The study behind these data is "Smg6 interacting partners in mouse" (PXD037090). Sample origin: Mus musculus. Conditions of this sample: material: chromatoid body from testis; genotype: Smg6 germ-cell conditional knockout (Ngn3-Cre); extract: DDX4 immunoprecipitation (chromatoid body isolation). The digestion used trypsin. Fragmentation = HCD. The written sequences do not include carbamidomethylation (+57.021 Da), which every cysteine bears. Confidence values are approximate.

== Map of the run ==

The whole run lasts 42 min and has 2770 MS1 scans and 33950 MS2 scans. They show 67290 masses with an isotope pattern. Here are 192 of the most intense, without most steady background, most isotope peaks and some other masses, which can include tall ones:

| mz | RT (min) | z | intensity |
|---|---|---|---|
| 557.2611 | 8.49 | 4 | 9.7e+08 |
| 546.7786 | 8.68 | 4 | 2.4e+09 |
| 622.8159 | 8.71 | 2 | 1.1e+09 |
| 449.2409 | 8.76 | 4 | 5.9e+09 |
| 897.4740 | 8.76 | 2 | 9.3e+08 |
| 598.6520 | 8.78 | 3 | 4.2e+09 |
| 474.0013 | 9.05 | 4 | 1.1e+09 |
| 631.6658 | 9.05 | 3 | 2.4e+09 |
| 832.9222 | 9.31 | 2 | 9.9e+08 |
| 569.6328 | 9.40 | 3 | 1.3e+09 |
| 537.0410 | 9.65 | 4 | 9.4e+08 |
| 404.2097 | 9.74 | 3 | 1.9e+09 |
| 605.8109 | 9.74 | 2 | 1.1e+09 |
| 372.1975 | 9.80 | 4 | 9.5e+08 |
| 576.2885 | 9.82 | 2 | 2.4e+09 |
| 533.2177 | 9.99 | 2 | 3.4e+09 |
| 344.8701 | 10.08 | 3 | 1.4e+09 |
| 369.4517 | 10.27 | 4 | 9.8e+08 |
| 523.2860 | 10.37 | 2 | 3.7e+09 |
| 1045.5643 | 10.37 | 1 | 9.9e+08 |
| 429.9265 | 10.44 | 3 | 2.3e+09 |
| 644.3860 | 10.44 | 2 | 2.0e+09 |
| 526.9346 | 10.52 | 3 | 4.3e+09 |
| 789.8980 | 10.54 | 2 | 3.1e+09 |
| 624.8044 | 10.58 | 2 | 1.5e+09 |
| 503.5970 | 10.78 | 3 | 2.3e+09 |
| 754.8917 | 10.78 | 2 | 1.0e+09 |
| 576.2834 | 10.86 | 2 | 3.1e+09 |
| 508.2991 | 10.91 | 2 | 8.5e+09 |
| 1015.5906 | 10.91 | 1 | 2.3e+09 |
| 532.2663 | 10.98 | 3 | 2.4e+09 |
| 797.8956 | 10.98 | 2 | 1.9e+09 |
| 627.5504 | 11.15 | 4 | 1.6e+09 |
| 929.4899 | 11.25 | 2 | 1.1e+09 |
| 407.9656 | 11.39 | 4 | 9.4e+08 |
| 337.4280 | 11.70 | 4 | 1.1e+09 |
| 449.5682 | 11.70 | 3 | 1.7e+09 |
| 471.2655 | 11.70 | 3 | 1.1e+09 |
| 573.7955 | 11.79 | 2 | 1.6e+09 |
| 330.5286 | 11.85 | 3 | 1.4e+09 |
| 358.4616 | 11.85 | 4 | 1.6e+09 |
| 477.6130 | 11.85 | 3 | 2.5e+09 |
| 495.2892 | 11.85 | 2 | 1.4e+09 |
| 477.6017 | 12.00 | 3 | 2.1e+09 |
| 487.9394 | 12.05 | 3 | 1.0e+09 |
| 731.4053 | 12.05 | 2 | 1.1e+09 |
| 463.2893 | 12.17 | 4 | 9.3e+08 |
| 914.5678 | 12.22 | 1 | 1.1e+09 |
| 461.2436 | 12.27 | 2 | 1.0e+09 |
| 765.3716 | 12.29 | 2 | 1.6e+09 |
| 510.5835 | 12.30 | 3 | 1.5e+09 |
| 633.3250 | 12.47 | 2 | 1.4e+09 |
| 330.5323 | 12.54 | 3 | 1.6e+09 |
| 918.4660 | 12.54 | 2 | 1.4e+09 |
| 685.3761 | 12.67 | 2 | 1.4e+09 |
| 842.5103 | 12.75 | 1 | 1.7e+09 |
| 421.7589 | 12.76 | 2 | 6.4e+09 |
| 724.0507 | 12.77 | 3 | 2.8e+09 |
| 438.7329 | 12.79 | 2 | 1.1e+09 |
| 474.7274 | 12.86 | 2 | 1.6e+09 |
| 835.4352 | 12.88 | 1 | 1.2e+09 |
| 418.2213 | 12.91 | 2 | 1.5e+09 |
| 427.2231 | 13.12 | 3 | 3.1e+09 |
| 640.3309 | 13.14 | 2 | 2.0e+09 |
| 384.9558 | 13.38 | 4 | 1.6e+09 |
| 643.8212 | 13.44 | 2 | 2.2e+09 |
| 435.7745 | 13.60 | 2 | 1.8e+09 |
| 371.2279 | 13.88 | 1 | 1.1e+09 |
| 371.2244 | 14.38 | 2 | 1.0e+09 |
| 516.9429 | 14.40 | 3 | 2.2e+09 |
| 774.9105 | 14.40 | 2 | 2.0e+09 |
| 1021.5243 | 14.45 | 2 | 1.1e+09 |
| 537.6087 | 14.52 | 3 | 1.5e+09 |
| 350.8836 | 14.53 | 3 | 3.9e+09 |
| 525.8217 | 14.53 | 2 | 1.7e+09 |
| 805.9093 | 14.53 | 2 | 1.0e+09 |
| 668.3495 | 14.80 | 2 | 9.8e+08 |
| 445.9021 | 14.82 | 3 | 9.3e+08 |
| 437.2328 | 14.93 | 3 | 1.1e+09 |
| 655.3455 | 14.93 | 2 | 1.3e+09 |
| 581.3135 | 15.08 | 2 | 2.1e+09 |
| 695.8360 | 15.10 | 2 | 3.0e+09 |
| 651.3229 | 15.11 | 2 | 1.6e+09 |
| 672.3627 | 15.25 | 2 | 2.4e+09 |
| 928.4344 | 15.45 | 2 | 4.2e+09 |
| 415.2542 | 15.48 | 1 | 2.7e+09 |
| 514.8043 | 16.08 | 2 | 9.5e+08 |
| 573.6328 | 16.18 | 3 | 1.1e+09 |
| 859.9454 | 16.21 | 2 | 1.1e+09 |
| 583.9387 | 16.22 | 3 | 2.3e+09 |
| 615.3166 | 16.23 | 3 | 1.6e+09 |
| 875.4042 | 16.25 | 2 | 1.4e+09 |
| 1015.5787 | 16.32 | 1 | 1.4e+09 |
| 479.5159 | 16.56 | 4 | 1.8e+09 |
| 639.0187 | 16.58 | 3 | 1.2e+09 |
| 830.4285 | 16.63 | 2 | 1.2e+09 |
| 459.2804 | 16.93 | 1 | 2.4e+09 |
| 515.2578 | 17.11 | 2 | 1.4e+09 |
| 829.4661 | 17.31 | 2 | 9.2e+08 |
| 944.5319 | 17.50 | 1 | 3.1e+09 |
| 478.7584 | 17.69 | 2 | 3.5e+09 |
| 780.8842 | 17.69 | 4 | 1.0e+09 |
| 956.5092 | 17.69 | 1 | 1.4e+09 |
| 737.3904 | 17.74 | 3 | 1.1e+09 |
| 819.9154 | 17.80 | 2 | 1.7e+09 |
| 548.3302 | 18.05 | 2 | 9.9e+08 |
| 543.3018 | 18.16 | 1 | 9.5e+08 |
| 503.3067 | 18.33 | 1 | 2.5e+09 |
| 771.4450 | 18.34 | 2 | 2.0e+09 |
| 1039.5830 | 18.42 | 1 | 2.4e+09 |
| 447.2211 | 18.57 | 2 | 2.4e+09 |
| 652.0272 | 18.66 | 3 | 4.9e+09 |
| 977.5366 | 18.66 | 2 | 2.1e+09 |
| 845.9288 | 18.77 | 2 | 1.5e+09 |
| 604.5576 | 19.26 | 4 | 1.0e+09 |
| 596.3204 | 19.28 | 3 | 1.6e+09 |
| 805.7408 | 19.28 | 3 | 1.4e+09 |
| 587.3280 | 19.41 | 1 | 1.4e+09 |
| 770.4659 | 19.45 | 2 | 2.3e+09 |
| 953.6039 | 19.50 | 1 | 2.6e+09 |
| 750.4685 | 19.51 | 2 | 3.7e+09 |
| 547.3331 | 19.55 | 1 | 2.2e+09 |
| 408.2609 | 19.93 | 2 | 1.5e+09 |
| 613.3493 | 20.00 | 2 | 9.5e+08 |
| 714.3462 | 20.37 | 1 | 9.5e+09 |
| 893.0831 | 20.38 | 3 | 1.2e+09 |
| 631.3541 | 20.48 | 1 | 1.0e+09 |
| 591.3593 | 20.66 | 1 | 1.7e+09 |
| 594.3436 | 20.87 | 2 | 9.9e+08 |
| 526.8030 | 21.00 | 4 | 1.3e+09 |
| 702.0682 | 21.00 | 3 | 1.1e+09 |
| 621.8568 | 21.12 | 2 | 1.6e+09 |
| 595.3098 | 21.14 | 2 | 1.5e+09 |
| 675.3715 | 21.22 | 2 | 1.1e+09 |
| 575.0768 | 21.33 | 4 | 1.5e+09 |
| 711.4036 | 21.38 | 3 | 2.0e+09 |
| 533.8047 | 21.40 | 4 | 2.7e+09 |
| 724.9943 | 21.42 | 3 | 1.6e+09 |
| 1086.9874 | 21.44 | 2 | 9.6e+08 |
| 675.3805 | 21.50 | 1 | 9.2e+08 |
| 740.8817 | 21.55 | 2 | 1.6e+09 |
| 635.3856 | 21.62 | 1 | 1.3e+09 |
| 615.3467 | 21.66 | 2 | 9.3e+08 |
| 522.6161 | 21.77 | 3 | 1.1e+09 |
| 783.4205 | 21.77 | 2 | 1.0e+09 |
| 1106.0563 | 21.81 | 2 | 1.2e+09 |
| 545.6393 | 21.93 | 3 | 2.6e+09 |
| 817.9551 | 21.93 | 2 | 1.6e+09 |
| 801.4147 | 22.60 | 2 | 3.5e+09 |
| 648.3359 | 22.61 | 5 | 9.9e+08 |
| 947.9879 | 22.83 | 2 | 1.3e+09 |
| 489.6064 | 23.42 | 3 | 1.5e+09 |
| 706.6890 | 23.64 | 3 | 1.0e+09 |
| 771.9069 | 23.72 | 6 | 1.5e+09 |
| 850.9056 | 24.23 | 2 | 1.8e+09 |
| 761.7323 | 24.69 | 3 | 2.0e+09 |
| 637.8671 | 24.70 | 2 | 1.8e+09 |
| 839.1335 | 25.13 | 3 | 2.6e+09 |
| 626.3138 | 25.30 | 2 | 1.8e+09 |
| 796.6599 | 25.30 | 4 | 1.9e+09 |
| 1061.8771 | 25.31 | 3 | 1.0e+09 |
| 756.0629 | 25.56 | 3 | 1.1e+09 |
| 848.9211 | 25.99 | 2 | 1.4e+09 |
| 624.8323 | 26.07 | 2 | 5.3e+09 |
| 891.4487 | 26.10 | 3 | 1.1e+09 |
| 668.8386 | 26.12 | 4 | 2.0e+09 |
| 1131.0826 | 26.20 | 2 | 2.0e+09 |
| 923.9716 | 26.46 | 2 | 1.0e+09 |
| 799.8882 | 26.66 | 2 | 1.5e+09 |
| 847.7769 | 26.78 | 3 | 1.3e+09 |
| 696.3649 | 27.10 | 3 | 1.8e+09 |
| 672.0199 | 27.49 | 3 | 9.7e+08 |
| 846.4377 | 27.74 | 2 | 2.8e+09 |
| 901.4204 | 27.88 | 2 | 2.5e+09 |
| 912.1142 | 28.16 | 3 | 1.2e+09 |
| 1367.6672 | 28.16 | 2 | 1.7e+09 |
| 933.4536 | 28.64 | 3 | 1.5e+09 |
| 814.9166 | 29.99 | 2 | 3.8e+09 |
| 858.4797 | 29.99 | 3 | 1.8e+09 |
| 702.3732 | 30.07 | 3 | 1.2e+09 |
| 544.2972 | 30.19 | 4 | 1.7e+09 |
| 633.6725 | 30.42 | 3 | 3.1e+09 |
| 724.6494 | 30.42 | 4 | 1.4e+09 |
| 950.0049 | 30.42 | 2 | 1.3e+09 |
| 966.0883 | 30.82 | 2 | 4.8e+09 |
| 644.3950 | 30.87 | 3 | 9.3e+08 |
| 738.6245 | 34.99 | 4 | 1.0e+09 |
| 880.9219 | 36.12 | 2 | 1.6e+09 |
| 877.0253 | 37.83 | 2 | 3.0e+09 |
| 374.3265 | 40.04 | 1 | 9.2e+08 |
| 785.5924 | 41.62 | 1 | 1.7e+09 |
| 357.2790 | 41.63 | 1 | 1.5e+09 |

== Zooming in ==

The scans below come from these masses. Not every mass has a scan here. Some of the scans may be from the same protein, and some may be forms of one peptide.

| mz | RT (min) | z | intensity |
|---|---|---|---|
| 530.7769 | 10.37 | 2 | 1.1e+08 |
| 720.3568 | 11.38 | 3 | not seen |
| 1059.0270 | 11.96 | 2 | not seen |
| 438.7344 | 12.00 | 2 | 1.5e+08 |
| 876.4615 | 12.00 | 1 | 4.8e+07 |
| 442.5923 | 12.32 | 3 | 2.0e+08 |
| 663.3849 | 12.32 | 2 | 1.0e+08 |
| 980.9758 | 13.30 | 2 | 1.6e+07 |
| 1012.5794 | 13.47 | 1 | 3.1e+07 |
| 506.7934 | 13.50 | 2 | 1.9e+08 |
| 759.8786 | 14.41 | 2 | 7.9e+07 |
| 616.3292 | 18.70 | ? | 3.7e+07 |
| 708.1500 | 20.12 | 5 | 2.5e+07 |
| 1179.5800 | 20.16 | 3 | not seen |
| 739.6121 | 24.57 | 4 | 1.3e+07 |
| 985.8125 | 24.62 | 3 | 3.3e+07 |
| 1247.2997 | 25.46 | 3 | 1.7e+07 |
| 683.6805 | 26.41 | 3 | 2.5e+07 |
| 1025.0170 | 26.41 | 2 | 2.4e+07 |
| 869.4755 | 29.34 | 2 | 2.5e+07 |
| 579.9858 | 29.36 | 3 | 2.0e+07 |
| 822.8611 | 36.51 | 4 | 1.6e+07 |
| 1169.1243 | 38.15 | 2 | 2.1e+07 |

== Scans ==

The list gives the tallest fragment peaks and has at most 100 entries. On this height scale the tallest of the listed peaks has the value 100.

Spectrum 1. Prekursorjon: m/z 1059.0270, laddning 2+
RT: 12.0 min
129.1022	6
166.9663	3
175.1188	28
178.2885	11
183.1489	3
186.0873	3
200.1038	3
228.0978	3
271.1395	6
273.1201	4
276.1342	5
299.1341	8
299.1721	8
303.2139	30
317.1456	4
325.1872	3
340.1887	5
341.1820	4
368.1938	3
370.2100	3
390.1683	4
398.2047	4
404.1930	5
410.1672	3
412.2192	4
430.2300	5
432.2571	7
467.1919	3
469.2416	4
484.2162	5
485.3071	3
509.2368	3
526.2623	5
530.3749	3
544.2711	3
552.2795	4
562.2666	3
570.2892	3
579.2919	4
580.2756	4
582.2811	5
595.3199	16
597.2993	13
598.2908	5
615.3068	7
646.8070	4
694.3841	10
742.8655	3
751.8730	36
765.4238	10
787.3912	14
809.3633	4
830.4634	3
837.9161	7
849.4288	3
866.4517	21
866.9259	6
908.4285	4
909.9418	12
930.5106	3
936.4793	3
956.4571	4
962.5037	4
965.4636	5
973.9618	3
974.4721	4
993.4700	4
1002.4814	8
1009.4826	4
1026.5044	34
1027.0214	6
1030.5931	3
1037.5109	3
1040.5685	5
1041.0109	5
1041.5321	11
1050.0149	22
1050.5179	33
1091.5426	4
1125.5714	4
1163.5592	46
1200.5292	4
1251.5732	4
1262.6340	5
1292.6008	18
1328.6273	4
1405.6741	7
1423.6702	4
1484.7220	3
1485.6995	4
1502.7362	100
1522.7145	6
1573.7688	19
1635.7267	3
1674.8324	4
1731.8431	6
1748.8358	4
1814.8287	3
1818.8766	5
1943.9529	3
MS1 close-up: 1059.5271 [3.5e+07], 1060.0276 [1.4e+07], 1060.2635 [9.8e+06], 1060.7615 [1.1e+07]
Candidate peptides:
1. LGQSGTAPLEHCTAVYEKR - high
From: Transketolase-like protein 2 (Tktl2, Q9D4D4)
Explained peaks: 175.12 y1; 186.09 internal GQ; 273.12 internal GQS; 299.17 b3; 303.21 y2; 317.15 internal SGTA; 340.19 internal PLE; 368.19 b4-18; 432.26 y3; 526.26 b6-18; 544.27 b6; 582.28 y9(2+); 595.32 y4; 597.30 b7-18; 598.29 b7-17; 615.31 b7; 646.81 y10(2+); 694.38 y5; 742.87 y12-18(2+); 751.87 y12(2+); 765.42 y6; 787.39 y13(2+); 837.92 y14(2+); 909.94 y16(2+); 936.48 b10-18; 965.46 y17-17(2+); 973.96 y17(2+); 974.47 y17(2+)+i; 993.47 y18-18(2+); 1002.48 y18(2+); 1009.48 y8-17; 1026.50 y8; 1050.01 prec-18(2+); 1050.52 prec-17(2+); 1091.54 b11; 1163.56 y9; 1251.57 b12; 1292.60 y10; 1405.67 y11; 1423.67 b14; 1484.72 y12-18; 1485.70 y12-17; 1502.74 y12; 1522.71 b15; 1573.77 y13; 1674.83 y14; 1731.84 y15; 1814.83 b17; 1818.88 y16

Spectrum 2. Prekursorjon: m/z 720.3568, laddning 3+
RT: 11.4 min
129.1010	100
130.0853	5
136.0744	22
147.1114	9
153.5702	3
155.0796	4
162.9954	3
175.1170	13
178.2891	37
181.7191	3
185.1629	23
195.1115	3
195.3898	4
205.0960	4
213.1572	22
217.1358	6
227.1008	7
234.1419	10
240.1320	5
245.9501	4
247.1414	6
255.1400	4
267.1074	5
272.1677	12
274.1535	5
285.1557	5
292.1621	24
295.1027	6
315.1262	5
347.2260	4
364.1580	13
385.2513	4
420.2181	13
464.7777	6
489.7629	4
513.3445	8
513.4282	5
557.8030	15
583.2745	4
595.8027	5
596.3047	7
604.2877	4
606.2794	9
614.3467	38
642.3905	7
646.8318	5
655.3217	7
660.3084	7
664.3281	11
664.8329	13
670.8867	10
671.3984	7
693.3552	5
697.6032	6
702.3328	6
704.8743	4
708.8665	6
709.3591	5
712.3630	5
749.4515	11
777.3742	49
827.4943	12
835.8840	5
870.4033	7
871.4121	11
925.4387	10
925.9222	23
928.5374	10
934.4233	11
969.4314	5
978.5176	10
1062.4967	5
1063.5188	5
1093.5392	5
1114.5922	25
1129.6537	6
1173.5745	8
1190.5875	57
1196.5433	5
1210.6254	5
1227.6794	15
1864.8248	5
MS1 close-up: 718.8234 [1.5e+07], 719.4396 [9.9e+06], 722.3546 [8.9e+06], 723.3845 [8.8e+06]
Candidate peptides:
1. YKQADPEHPDNDRFVLSK - high
From: Transketolase-like protein 2 (Tktl2, Q9D4D4)
Explained peaks: 129.10 y1-18; 130.09 y1-17; 136.07 immonium Y; 147.11 y1; 234.14 y2; 274.15 b2-18; 292.16 b2; 315.13 internal QAD; 347.23 y3; 364.16 internal PEH; 420.22 b3; 489.76 y8(2+); 595.80 y10(2+); 606.28 b5; 655.32 y11-18(2+); 664.33 y11(2+); 664.83 y11(2+)+i; 749.45 y6; 777.37 y13(2+); 870.40 y15(2+); 925.44 y16-18(2+); 925.92 y16-17(2+); 934.42 y16(2+); 969.43 b8; 978.52 y8; 1093.54 y9; 1173.57 y10-17; 1190.59 y10

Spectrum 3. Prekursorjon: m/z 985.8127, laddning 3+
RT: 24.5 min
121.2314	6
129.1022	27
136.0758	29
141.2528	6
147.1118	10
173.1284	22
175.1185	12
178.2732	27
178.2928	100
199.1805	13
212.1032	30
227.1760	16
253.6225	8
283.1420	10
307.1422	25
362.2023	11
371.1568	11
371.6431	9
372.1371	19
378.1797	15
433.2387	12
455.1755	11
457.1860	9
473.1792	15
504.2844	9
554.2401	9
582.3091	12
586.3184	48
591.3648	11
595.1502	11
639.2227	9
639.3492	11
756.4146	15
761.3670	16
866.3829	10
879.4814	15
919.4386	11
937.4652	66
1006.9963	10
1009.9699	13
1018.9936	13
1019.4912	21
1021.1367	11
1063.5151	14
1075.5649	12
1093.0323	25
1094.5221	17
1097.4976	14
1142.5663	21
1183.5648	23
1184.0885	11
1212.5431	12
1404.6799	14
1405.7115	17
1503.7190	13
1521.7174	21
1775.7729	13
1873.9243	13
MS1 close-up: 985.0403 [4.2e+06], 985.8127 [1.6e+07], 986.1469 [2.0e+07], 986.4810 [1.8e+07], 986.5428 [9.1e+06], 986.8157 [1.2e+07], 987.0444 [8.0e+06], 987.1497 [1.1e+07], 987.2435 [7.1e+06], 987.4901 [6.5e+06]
Candidate peptides:
1. SIPNCTVFYPSDAVSTEHAVYLAANTK - fairly high
From: Transketolase-like protein 2 (Tktl2, Q9D4D4)
Explained peaks: 129.10 y1-18; 136.08 immonium Y; 147.11 y1; 173.13 a2; 362.20 y3; 371.16 internal PSDA; 433.24 y4; 473.18 internal PNCT; 504.28 y5; 554.24 b5-18; 879.48 y8; 919.44 b8; 937.47 y18(2+); 1018.99 y19(2+); 1019.49 y19(2+)+i; 1183.56 y22-18(2+); 1184.09 y22-17(2+); 1873.92 y18

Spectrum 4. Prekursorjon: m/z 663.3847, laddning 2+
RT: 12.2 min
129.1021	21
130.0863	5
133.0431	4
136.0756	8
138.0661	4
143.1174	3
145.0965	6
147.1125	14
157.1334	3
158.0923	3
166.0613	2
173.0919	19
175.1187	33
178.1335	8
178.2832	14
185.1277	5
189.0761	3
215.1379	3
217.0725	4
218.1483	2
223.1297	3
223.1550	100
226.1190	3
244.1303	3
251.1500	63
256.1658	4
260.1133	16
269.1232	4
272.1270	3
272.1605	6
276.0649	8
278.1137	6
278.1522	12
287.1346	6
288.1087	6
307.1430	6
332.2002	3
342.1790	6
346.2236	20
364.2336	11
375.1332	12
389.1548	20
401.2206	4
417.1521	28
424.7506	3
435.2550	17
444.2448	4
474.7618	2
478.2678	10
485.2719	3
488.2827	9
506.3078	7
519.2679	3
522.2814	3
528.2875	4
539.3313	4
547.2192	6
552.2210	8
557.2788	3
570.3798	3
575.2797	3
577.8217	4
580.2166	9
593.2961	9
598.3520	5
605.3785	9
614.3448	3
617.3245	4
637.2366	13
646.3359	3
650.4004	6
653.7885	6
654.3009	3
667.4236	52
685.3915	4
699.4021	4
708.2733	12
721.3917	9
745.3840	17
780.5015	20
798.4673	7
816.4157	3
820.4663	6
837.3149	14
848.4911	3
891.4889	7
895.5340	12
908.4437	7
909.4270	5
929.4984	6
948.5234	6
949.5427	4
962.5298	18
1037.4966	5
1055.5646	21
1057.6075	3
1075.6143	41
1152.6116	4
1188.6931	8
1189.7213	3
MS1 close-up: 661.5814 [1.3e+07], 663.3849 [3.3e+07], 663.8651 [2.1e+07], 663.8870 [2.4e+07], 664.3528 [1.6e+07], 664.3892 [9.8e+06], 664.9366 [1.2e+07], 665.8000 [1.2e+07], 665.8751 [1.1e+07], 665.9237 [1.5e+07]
Candidate peptides:
1. HIIAAVKDTVMK - high
From: Transketolase-like protein 2 (Tktl2, Q9D4D4)
Explained peaks: 129.10 y1-18; 130.09 y1-17; 147.11 y1; 223.16 a2; 251.15 b2; 256.17 internal IAA; 278.15 y2; 346.22 b3-18; 364.23 b3; 424.75 b8(2+); 444.24 internal VKDT; 478.27 y4; 506.31 b5; 575.28 y5-18; 593.30 y5; 605.38 b6; 721.39 y6; 820.47 y7; 848.49 b8; 891.49 y8; 949.54 b9; 962.53 y9; 1057.61 y10-18; 1075.61 y10; 1188.69 y11
Probable second peptide in the scan: TAVCDIPPRGLK, charge 2, m/z 663.86; its peaks: 173.09 b2; 272.16 b3; 547.22 b5; 667.42 y6; 780.50 y7; 895.53 y8; 1055.56 y9

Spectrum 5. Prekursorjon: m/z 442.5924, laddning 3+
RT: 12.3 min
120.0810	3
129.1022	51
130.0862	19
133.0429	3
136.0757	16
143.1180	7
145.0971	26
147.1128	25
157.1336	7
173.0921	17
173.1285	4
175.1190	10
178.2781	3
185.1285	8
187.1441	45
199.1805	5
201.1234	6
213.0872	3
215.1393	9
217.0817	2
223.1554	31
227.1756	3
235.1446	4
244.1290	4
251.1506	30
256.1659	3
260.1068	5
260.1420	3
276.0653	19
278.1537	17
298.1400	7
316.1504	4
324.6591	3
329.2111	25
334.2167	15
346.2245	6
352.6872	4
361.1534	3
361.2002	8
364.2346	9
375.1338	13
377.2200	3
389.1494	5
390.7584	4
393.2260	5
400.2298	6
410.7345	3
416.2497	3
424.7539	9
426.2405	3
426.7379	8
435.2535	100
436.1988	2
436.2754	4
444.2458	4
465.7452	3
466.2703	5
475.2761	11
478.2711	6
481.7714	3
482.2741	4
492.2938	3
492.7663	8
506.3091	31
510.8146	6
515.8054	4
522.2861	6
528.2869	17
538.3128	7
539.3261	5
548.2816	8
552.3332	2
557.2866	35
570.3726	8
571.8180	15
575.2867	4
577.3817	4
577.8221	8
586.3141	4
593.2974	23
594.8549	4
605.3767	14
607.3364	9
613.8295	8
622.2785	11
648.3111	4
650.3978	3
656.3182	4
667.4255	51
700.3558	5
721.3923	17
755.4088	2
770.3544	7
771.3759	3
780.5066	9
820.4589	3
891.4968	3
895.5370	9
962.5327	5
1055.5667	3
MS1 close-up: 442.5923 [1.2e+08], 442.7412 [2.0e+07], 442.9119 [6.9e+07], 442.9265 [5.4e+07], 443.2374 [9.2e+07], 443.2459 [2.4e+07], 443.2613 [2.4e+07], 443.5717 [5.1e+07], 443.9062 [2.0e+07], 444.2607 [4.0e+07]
Same neutral mass as scan 4, in a different charge state and at about the same time. Recurring here: scan 4's y1, y2, y4, y5, y6, y7, y8 and y9.
Candidate peptides:
1. HIIAAVKDTVMK - high
From: Transketolase-like protein 2 (Tktl2, Q9D4D4)
Explained peaks: 129.10 y1-18; 130.09 y1-17; 147.11 y1; 223.16 a2; 251.15 b2; 256.17 internal IAA; 260.14 y2-18; 278.15 y2; 298.14 internal DTV-18; 316.15 internal DTV; 346.22 b3-18; 352.69 y6-17(2+); 361.20 y6(2+); 364.23 b3; 377.22 y3; 410.73 y7(2+); 424.75 b8(2+); 444.25 internal VKDT; 466.27 b9-18(2+); 475.28 b9(2+); 478.27 y4; 481.77 y9(2+); 482.27 y9(2+)+i; 506.31 b5; 515.81 b10-18(2+); 538.31 y10(2+); 575.29 y5-18; 577.38 a6; 593.30 y5; 594.85 y11(2+); 605.38 b6; 721.39 y6; 820.46 y7; 891.50 y8; 962.53 y9
Probable second peptide in the scan: TAVCDIPPRGLK, charge 3, m/z 442.91; its peaks: 173.09 b2; 570.37 y5; 667.43 y6; 780.51 y7; 895.54 y8; 1055.57 y9

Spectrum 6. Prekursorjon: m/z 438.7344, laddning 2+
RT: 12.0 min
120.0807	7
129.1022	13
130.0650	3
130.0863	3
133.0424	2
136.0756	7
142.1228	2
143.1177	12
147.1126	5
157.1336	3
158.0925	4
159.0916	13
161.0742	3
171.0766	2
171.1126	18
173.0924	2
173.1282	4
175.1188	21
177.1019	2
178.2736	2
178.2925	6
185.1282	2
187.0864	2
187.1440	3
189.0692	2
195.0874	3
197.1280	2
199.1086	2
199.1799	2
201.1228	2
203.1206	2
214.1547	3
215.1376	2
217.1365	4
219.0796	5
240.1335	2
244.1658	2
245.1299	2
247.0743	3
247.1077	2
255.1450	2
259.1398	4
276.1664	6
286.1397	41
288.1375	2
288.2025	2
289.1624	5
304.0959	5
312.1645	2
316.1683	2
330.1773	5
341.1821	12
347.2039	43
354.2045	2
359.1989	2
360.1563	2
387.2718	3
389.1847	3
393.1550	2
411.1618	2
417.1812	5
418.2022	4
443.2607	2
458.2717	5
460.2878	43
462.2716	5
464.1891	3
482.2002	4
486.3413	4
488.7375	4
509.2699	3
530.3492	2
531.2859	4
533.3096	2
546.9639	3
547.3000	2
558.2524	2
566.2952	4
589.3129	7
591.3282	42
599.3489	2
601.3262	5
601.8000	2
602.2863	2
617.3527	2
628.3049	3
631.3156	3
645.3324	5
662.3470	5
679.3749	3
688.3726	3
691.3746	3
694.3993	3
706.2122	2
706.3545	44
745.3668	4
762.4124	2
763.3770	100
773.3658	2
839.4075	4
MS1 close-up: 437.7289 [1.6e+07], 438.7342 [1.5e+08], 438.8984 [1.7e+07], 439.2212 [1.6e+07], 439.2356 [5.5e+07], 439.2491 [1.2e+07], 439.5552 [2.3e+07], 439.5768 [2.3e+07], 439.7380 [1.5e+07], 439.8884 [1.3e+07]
Candidate peptides:
1. LGDMIATR - high
From: Transketolase-like protein 2 (Tktl2, Q9D4D4)
Explained peaks: 143.12 a2; 157.13 internal IA-28; 158.09 y1-17; 171.11 b2; 173.09 internal AT; 175.12 y1; 185.13 internal IA; 217.14 internal MI-28; 219.08 internal DM-28; 245.13 internal MI; 247.07 internal DM; 259.14 y2-17; 276.17 y2; 286.14 b3; 304.10 internal GDM; 316.17 internal MIA; 330.18 y3-17; 347.20 y3; 360.16 internal DMI; 389.18 a4; 417.18 b4; 443.26 y4-17; 460.29 y4; 591.33 y5; 706.35 y6; 745.37 y7-18; 763.38 y7

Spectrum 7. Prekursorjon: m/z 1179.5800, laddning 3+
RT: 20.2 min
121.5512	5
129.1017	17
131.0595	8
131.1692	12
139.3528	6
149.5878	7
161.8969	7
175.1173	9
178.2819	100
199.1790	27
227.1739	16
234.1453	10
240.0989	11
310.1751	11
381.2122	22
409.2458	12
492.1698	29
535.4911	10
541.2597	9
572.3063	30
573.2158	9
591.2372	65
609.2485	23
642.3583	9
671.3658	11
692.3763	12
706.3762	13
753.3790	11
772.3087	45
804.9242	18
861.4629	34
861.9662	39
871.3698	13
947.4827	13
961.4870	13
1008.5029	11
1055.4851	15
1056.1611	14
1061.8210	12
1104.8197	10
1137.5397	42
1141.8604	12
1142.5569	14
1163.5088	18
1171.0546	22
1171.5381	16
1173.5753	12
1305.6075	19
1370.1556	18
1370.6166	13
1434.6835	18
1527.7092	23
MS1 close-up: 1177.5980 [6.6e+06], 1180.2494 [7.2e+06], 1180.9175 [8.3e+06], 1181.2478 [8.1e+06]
Candidate peptides:
1. LLEQWEKDDDIEEGDLPEHKRPSAPIDFSK - fairly high
From: LRP chaperone MESD (Mesd, Q9ERE7)
Explained peaks: 129.10 y1-18; 199.18 a2; 227.17 b2; 234.15 y2; 381.21 y3; 706.38 y6; 804.92 y14(2+); 861.46 y15(2+); 861.97 y15(2+)+i; 947.48 y17(2+); 961.49 y9; 1173.58 prec-18(3+); 1305.61 y23(2+)

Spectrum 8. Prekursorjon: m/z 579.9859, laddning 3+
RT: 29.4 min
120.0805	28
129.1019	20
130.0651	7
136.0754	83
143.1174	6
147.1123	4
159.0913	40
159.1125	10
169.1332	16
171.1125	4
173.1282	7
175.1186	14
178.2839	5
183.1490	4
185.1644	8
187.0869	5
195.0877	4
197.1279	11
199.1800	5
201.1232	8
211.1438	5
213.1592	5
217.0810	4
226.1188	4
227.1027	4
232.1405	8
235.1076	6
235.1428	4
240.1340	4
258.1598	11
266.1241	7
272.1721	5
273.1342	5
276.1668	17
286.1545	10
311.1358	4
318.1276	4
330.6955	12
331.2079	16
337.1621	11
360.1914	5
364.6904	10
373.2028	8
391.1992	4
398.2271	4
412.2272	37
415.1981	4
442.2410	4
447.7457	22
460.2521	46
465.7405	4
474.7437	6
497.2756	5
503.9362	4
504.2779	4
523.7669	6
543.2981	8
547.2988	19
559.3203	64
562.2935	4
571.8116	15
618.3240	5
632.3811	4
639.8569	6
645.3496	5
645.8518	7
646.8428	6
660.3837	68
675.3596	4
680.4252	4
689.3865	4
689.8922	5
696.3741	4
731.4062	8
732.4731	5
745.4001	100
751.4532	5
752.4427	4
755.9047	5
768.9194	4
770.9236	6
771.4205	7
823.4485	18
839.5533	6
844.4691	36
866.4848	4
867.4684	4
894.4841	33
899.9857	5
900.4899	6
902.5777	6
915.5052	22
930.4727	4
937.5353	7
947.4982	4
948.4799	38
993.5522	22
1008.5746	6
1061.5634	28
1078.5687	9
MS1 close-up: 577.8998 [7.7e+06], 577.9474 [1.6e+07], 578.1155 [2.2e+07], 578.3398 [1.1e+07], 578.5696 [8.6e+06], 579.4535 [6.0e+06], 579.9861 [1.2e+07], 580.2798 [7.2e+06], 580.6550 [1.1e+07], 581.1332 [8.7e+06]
Candidate peptides:
1. GHAAPILYAVWVEVGR - high
From: Transketolase-like protein 2 (Tktl2, Q9D4D4)
Explained peaks: 136.08 immonium Y; 143.12 internal AV-28; 159.09 immonium W; 171.11 internal AV; 175.12 y1; 183.15 internal PI-28; 195.09 b2; 211.14 internal PI; 232.14 y2; 235.11 internal YA; 240.13 internal AAP; 258.16 internal VW-28; 266.12 b3; 286.15 internal VW; 330.70 b7(2+); 331.21 y3; 337.16 b4; 364.69 y6-17(2+); 373.20 y6(2+); 412.23 b8(2+); 415.20 internal WVE; 442.24 y4-18; 447.75 b9(2+); 460.25 y4; 497.28 b10(2+); 547.30 b6; 559.32 y5; 639.86 b12(2+); 660.38 b7; 745.40 y6; 823.45 b8; 844.47 y7; 866.48 a9; 894.48 b9; 915.51 y8; 993.55 b10; 1078.57 y9

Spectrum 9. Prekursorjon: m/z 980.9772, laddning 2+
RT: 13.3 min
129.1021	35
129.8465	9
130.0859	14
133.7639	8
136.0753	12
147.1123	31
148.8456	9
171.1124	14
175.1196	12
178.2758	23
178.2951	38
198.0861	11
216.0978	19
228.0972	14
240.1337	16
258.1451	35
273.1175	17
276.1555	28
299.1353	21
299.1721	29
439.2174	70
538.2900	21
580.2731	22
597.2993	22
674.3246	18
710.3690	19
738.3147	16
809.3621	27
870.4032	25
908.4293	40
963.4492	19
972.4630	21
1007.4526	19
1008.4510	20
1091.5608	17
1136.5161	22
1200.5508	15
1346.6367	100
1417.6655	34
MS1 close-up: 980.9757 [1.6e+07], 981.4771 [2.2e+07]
Relative to scan 1, the neutral mass is about 156.10 Da lighter. Recurring here: that scan's b3 and b11. Moved by the same mass: scan 1's y2 to 147.11 (y1 here), y3 to 276.16 (y2 here), y4 to 439.22 (y3 here), y5 to 538.29 (y4 here), y8 to 870.40 (y7 here).
Candidate peptides:
1. LGQSGTAPLEHCTAVYEK - high
From: Transketolase-like protein 2 (Tktl2, Q9D4D4)
Explained peaks: 129.10 y1-18; 130.09 y1-17; 136.08 immonium Y; 147.11 y1; 171.11 b2; 198.09 internal QS-18; 216.10 internal QS; 258.15 y2-18; 273.12 internal GQS; 276.16 y2; 299.17 b3; 439.22 y3; 538.29 y4; 597.30 b7-18; 710.37 y6; 870.40 y7; 972.46 prec-17(2+); 1007.45 y8; 1008.45 y8+i; 1091.56 b11; 1136.52 y9; 1346.64 y11; 1417.67 y12

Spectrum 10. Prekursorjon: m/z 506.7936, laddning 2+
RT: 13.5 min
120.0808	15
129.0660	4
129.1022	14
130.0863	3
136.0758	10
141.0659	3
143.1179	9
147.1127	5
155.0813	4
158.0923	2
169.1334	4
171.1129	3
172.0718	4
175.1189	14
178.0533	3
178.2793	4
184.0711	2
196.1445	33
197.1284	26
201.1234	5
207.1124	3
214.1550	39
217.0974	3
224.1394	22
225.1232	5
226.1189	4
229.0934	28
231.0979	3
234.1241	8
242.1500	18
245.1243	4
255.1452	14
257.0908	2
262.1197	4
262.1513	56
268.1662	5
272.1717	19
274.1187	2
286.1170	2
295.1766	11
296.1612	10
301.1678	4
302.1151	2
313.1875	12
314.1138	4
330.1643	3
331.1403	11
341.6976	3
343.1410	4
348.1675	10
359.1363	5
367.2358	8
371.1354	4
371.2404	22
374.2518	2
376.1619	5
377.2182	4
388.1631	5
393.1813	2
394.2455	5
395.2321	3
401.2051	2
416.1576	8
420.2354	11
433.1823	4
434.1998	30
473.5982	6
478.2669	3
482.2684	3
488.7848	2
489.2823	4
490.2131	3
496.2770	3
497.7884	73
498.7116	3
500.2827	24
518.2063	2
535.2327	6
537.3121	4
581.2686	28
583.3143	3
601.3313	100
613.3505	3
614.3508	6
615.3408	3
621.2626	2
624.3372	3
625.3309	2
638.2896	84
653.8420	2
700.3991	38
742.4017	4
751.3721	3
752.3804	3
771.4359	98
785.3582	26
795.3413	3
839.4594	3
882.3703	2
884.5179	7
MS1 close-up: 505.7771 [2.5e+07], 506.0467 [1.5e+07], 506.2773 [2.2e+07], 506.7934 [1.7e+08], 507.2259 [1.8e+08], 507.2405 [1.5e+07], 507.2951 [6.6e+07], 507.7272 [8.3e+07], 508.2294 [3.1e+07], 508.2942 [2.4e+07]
Candidate peptides:
1. QLAVTEVPR - high
From: Transketolase-like protein 2 (Tktl2, Q9D4D4)
Explained peaks: 143.12 internal AV-28; 158.09 y1-17; 169.13 internal VP-28; 171.11 internal AV; 175.12 y1; 197.13 internal VP; 201.12 internal VT; 214.16 a2; 224.14 b2-18; 225.12 b2-17; 231.10 internal TE; 242.15 b2; 255.15 y2-17; 272.17 y2; 295.18 b3-18; 296.16 b3-17; 301.17 y5(2+); 313.19 b3; 330.16 internal VTE; 341.70 y6-18(2+); 371.24 y3; 377.22 y7-18(2+); 394.25 b4-18; 395.23 b4-17; 401.21 internal AVTE; 482.27 y4-18; 496.28 b5-17; 497.79 prec-18(2+); 500.28 y4; 583.31 y5-18; 601.33 y5; 624.34 b6-18; 700.40 y6; 771.44 y7; 884.52 y8
Probable second peptide in the scan: GGNFGFGDSR, charge 2, m/z 507.23; its peaks: 229.09 b3; 262.15 y2; 376.16 b4; 433.18 b5; 434.20 y4; 581.27 y5; 638.29 y6; 785.36 y7

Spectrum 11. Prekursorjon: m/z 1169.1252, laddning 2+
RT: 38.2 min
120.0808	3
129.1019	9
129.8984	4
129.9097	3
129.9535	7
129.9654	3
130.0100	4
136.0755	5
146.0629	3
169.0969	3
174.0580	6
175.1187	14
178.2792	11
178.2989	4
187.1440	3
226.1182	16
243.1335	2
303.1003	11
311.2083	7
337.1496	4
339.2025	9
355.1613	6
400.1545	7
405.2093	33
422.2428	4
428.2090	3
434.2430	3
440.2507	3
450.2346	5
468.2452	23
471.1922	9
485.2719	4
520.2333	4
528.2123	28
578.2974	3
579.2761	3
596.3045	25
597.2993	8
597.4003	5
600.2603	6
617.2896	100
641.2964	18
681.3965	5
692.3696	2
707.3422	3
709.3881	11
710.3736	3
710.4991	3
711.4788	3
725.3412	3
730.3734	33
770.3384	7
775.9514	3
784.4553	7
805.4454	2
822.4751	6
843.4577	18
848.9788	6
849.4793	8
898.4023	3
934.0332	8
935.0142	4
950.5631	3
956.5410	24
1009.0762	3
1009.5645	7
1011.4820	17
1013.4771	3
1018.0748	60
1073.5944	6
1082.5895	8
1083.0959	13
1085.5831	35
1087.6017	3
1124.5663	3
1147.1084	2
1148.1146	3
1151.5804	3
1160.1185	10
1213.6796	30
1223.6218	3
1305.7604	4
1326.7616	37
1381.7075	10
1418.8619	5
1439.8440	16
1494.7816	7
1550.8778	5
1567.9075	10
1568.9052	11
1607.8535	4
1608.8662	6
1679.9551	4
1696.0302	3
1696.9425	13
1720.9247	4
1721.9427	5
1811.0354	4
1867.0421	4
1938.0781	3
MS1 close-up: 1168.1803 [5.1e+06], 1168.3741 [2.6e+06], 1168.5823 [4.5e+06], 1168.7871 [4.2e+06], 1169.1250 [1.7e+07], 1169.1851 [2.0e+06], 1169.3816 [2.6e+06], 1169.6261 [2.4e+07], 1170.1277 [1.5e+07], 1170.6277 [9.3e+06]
Candidate peptides:
1. (+42.01)-MEPAGLEQILKELLLPDTER - high
From: Importin-4 (Ipo4, Q8VI75)
Explained peaks: 146.06 a1; 169.10 internal PA; 174.06 b1; 175.12 y1; 226.12 internal PAG; 243.13 internal LE; 303.10 b2; 339.20 internal PAGL; 355.16 internal EPAG; 400.15 b3; 405.21 y3; 468.25 internal PAGLE; 471.19 b4; 520.23 y4; 528.21 b5; 596.30 internal PAGLEQ; 600.26 y5-17; 617.29 y5; 641.30 b6; 730.37 y6; 770.34 b7; 775.95 y13-17(2+); 784.46 y13(2+); 843.46 y7; 848.98 y14(2+); 849.48 y14(2+)+i; 898.40 b8; 934.03 y16(2+); 956.54 y8; 1009.08 y18-18(2+); 1009.56 y18-17(2+); 1011.48 b9; 1018.07 y18(2+); 1073.59 y19-18(2+); 1082.59 y19(2+); 1083.10 y19(2+)+i; 1085.58 y9; 1124.57 b10; 1160.12 prec-18(2+); 1213.68 y10; 1326.76 y11; 1381.71 b12; 1439.84 y12; 1494.78 b13; 1550.88 y13-17; 1567.91 y13; 1568.91 y13+i; 1607.85 b14; 1608.87 b14+i; 1696.94 y14; 1867.04 y16; 1938.08 y17

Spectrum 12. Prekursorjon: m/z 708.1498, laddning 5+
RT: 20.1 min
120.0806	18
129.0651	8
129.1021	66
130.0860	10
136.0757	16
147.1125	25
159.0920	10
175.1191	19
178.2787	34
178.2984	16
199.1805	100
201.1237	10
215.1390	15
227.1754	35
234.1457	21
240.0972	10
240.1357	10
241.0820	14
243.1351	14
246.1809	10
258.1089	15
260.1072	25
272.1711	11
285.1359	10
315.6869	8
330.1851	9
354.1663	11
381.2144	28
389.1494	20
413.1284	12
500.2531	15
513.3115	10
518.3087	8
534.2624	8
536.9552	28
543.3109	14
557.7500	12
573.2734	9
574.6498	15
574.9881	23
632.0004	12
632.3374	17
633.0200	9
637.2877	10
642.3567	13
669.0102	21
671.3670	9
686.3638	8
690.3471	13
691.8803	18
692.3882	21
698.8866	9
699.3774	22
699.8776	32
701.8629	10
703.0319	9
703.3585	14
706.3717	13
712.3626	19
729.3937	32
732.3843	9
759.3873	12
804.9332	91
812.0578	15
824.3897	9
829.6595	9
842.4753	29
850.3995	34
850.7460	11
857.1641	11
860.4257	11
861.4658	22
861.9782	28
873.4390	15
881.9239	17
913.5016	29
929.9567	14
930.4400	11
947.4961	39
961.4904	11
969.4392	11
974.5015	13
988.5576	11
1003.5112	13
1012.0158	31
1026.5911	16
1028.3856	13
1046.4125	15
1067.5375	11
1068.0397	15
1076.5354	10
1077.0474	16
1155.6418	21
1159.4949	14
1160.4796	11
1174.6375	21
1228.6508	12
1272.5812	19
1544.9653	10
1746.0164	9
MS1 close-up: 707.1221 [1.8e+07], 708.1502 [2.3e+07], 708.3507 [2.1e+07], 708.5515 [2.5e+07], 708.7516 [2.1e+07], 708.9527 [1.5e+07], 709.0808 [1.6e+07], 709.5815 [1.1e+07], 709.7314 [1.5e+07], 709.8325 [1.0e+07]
Same neutral mass as scan 7, in a different charge state and at about the same time. Recurring here: that scan's b2, y2, y3, y6, y9, y14(2+), y15(2+) and y17(2+).
Candidate peptides:
1. LLEQWEKDDDIEEGDLPEHKRPSAPIDFSK - fairly high
From: LRP chaperone MESD (Mesd, Q9ERE7)
Explained peaks: 120.08 immonium F; 129.10 y1-18; 130.09 y1-17; 147.11 y1; 159.09 immonium W; 199.18 a2; 227.18 b2; 234.15 y2; 381.21 y3; 536.96 y14(3+); 574.65 y15(3+); 574.99 y15(3+)+i; 632.00 y17(3+); 632.34 y17(3+)+i; 691.88 y12(2+); 692.39 y12(2+)+i; 706.37 y6; 804.93 y14(2+); 861.47 y15(2+); 947.50 y17(2+); 961.49 y9; 1003.51 y18-17(2+); 1012.02 y18(2+); 1067.54 y19-18(2+); 1068.04 y19-17(2+); 1076.54 y19(2+); 1272.58 b10

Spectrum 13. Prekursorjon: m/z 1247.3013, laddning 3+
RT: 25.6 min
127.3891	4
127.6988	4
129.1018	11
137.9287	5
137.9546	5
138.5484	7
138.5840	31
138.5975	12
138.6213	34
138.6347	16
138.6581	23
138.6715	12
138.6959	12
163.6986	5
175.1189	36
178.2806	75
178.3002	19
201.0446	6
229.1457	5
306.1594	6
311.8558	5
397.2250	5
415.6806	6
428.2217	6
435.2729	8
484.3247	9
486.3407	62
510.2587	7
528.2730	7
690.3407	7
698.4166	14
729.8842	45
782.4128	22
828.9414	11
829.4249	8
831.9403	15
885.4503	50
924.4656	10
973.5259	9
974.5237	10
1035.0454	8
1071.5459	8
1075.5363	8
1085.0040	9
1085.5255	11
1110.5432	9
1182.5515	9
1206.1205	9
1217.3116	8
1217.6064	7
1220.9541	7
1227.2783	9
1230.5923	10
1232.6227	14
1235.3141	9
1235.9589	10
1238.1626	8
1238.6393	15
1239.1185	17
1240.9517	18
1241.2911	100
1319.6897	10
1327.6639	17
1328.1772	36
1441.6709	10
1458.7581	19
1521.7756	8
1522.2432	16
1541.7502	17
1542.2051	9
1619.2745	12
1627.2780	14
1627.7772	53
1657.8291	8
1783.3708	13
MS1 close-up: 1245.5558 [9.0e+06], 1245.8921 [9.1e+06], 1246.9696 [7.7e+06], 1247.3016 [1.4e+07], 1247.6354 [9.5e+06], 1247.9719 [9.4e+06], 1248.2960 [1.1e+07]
Candidate peptides:
1. ATGGQIITVEDHYREGGIGEAVCAAISREPDIVVR picked at isotope +1 - low
From: Transketolase-like protein 2 (Tktl2, Q9D4D4), if the peptide is right
Explained peaks: 175.12 y1; 486.34 y4; 510.26 b6-18; 528.27 b6; 698.42 y6; 1035.05 y20(2+); 1240.95 prec-18(3+); 1241.29 prec-17(3+); 1327.66 y24(2+); 1541.75 b14; 1627.28 b31(2+); 1627.78 b31(2+)+i

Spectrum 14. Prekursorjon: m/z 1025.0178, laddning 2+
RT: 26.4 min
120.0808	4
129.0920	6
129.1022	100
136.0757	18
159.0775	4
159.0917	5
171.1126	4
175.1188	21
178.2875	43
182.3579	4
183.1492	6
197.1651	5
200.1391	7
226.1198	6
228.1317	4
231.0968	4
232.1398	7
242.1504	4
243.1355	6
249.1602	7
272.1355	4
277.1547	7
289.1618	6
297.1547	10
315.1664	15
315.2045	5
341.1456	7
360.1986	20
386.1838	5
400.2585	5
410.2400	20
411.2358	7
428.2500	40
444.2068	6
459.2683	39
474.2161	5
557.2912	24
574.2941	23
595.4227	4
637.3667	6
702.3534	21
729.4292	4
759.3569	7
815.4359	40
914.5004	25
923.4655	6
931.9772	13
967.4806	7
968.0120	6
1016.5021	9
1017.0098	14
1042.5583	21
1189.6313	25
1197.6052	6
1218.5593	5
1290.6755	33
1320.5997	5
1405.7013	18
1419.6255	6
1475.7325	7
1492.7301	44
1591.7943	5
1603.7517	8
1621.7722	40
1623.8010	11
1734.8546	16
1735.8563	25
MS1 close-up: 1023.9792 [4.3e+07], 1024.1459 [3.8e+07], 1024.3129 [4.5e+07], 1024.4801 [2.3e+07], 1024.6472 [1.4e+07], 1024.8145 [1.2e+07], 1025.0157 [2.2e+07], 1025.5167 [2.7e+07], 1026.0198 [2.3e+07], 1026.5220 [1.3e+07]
Candidate peptides:
1. DAKLESDTFQVLQDVANR - high
From: a variant or close relative of Transketolase-like protein 2 (Tktl2, Q9D4D4)
Explained peaks: 120.08 immonium F; 159.08 a2; 171.11 internal VA; 175.12 y1; 200.14 internal AK; 228.13 internal QV; 242.15 internal LQ; 243.14 internal LE; 272.14 y2-17; 289.16 y2; 297.15 b3-18; 315.17 b3; 360.20 y3; 410.24 b4-18; 428.25 b4; 459.27 y4; 557.29 b5; 574.29 y5; 702.35 y6; 759.36 b7; 815.44 y7; 914.50 y8; 923.47 y16-17(2+); 931.98 y16(2+); 1016.50 prec-17(2+); 1017.01 prec-17(2+)+i; 1042.56 y9; 1189.63 y10; 1290.68 y11; 1405.70 y12; 1475.73 b13; 1492.73 y13; 1603.75 y14-18; 1621.77 y14; 1734.85 y15; 1735.86 y15+i

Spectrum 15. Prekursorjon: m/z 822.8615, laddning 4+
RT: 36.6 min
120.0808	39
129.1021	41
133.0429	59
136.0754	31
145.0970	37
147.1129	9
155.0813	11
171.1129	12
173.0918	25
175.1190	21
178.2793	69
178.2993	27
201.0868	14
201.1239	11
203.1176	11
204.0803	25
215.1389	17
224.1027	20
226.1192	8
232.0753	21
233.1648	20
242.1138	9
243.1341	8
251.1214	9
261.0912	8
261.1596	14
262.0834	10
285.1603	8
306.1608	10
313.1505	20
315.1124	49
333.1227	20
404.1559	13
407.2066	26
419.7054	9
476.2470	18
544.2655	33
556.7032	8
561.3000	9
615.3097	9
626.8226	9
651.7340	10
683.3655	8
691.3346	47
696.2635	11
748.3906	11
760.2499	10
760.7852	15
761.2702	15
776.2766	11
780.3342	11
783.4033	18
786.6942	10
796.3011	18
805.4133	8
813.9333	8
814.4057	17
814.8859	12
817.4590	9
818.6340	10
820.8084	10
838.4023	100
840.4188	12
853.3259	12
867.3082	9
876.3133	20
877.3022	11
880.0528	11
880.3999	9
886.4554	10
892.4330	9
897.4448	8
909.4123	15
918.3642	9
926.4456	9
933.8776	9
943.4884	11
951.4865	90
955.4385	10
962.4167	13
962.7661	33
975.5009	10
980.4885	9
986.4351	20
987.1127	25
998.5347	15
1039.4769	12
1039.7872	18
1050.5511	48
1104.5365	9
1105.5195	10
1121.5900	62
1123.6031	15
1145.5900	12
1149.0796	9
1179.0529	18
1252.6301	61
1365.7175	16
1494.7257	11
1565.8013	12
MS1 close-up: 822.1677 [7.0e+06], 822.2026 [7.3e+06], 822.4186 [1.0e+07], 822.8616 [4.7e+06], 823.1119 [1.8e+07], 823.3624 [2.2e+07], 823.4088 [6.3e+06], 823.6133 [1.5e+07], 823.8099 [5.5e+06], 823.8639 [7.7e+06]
Candidate peptides:
1. ATCACSSGHPTSCCSVAEIMAVLFFHTMR - high
From: Transketolase-like protein 2 (Tktl2, Q9D4D4)
Explained peaks: 120.08 immonium F; 133.04 immonium C(cam); 145.10 a2; 155.08 b2-18; 171.11 internal VA; 173.09 b2; 175.12 y1; 201.09 internal AE; 204.08 internal CA-28; 215.14 internal EI-28; 232.08 internal CA; 233.16 internal LF-28; 243.13 internal EI; 261.16 internal LF; 262.08 internal TC; 306.16 y2; 315.11 b3-18; 333.12 b3; 404.16 b4; 407.21 y3; 419.71 y6(2+); 476.25 y7(2+); 544.27 y4; 561.30 y9(2+); 626.82 y10(2+); 683.37 y11(2+); 691.33 y5; 783.40 y13(2+); 838.40 y6; 951.49 y7; 962.42 y25(3+); 1050.55 y8; 1121.59 y9; 1179.05 y20(2+); 1252.63 y10; 1365.72 y11; 1565.80 y13

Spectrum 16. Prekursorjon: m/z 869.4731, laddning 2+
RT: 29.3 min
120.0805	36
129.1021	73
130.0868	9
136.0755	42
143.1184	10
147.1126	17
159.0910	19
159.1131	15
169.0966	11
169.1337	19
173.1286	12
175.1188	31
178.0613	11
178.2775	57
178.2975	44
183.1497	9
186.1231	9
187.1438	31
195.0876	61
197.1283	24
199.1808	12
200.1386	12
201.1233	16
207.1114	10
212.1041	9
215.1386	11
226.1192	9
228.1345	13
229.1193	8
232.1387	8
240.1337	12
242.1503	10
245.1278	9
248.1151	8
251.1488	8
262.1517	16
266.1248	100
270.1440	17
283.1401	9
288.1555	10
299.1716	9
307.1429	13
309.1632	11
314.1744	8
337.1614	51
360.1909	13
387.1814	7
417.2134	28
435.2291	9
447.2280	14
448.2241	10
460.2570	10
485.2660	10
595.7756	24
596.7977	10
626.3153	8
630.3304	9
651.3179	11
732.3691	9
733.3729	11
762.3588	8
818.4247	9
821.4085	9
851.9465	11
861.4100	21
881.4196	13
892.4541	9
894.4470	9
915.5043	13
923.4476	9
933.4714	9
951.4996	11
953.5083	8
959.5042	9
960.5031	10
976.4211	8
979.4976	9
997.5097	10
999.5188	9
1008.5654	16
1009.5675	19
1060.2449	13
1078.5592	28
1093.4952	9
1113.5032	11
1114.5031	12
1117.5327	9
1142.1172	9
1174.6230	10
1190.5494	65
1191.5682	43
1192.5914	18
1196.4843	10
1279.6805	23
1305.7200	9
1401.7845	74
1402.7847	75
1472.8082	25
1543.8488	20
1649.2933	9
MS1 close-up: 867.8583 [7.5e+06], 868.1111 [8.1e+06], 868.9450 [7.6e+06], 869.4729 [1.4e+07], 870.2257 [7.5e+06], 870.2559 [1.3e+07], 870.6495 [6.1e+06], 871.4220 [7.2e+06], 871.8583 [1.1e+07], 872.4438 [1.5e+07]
Same neutral mass as scan 8, in a different charge state and at about the same time. Shared peaks include that scan's b2, b3, b4, y1, y2, y8 and y9.
Candidate peptides:
1. GHAAPILYAVWVEVGR - high
From: Transketolase-like protein 2 (Tktl2, Q9D4D4)
Explained peaks: 136.08 immonium Y; 159.09 immonium W; 175.12 y1; 195.09 b2; 232.14 y2; 240.13 internal AAP; 248.12 b3-18; 266.12 b3; 337.16 b4; 915.50 y8; 1078.56 y9; 1174.62 y10-17; 1401.78 y12; 1402.78 y12+i; 1472.81 y13; 1543.85 y14
Probable second peptide in the scan: SISFIPPDGEFELMR, charge 2, m/z 869.43; its peaks: 201.12 b2; 288.16 b3; 881.42 y7; 1093.50 y9; 1190.55 y10

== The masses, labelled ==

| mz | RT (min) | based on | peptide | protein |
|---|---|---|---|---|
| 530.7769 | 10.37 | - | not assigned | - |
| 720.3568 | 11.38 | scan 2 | YKQADPEHPDNDRFVLSK | Tktl2 |
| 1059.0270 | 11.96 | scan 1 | LGQSGTAPLEHCTAVYEKR | Tktl2 |
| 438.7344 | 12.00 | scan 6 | LGDMIATR | Tktl2 |
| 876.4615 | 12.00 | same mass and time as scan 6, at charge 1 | LGDMIATR | Tktl2 |
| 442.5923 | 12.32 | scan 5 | HIIAAVKDTVMK | Tktl2 |
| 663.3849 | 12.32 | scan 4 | HIIAAVKDTVMK | Tktl2 |
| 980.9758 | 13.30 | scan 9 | LGQSGTAPLEHCTAVYEK | Tktl2 |
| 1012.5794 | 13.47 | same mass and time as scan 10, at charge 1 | QLAVTEVPR | Tktl2 |
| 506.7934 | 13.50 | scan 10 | QLAVTEVPR | Tktl2 |
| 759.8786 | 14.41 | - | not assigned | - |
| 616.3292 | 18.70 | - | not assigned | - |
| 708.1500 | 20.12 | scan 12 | LLEQWEKDDDIEEGDLPEHKRPSAPIDFSK | Mesd |
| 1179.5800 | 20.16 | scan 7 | LLEQWEKDDDIEEGDLPEHKRPSAPIDFSK | Mesd |
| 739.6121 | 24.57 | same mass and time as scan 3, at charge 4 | SIPNCTVFYPSDAVSTEHAVYLAANTK | Tktl2 |
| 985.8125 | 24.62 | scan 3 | SIPNCTVFYPSDAVSTEHAVYLAANTK | Tktl2 |
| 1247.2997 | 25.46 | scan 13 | ATGGQIITVEDHYREGGIGEAVCAAISREPDIVVR picked at isotope +1 (uncertain) | Tktl2, if the peptide is right |
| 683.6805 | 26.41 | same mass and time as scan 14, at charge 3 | DAKLESDTFQVLQDVANR | a variant or close relative of Tktl2 |
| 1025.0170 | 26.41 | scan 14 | DAKLESDTFQVLQDVANR | a variant or close relative of Tktl2 |
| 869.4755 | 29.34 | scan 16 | GHAAPILYAVWVEVGR | Tktl2 |
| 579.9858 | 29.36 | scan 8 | GHAAPILYAVWVEVGR | Tktl2 |
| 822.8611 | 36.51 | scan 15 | ATCACSSGHPTSCCSVAEIMAVLFFHTMR | Tktl2 |
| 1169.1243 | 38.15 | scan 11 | (+42.01)-MEPAGLEQILKELLLPDTER | Ipo4 |

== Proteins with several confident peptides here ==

- Scans 1, 2, 3, 4, 5, 6, 8, 9, 10, 14, 15 and 16: 10 peptides of Transketolase-like protein 2 (Tktl2, Q9D4D4) or of its close relatives. Scan 13 may belong here too.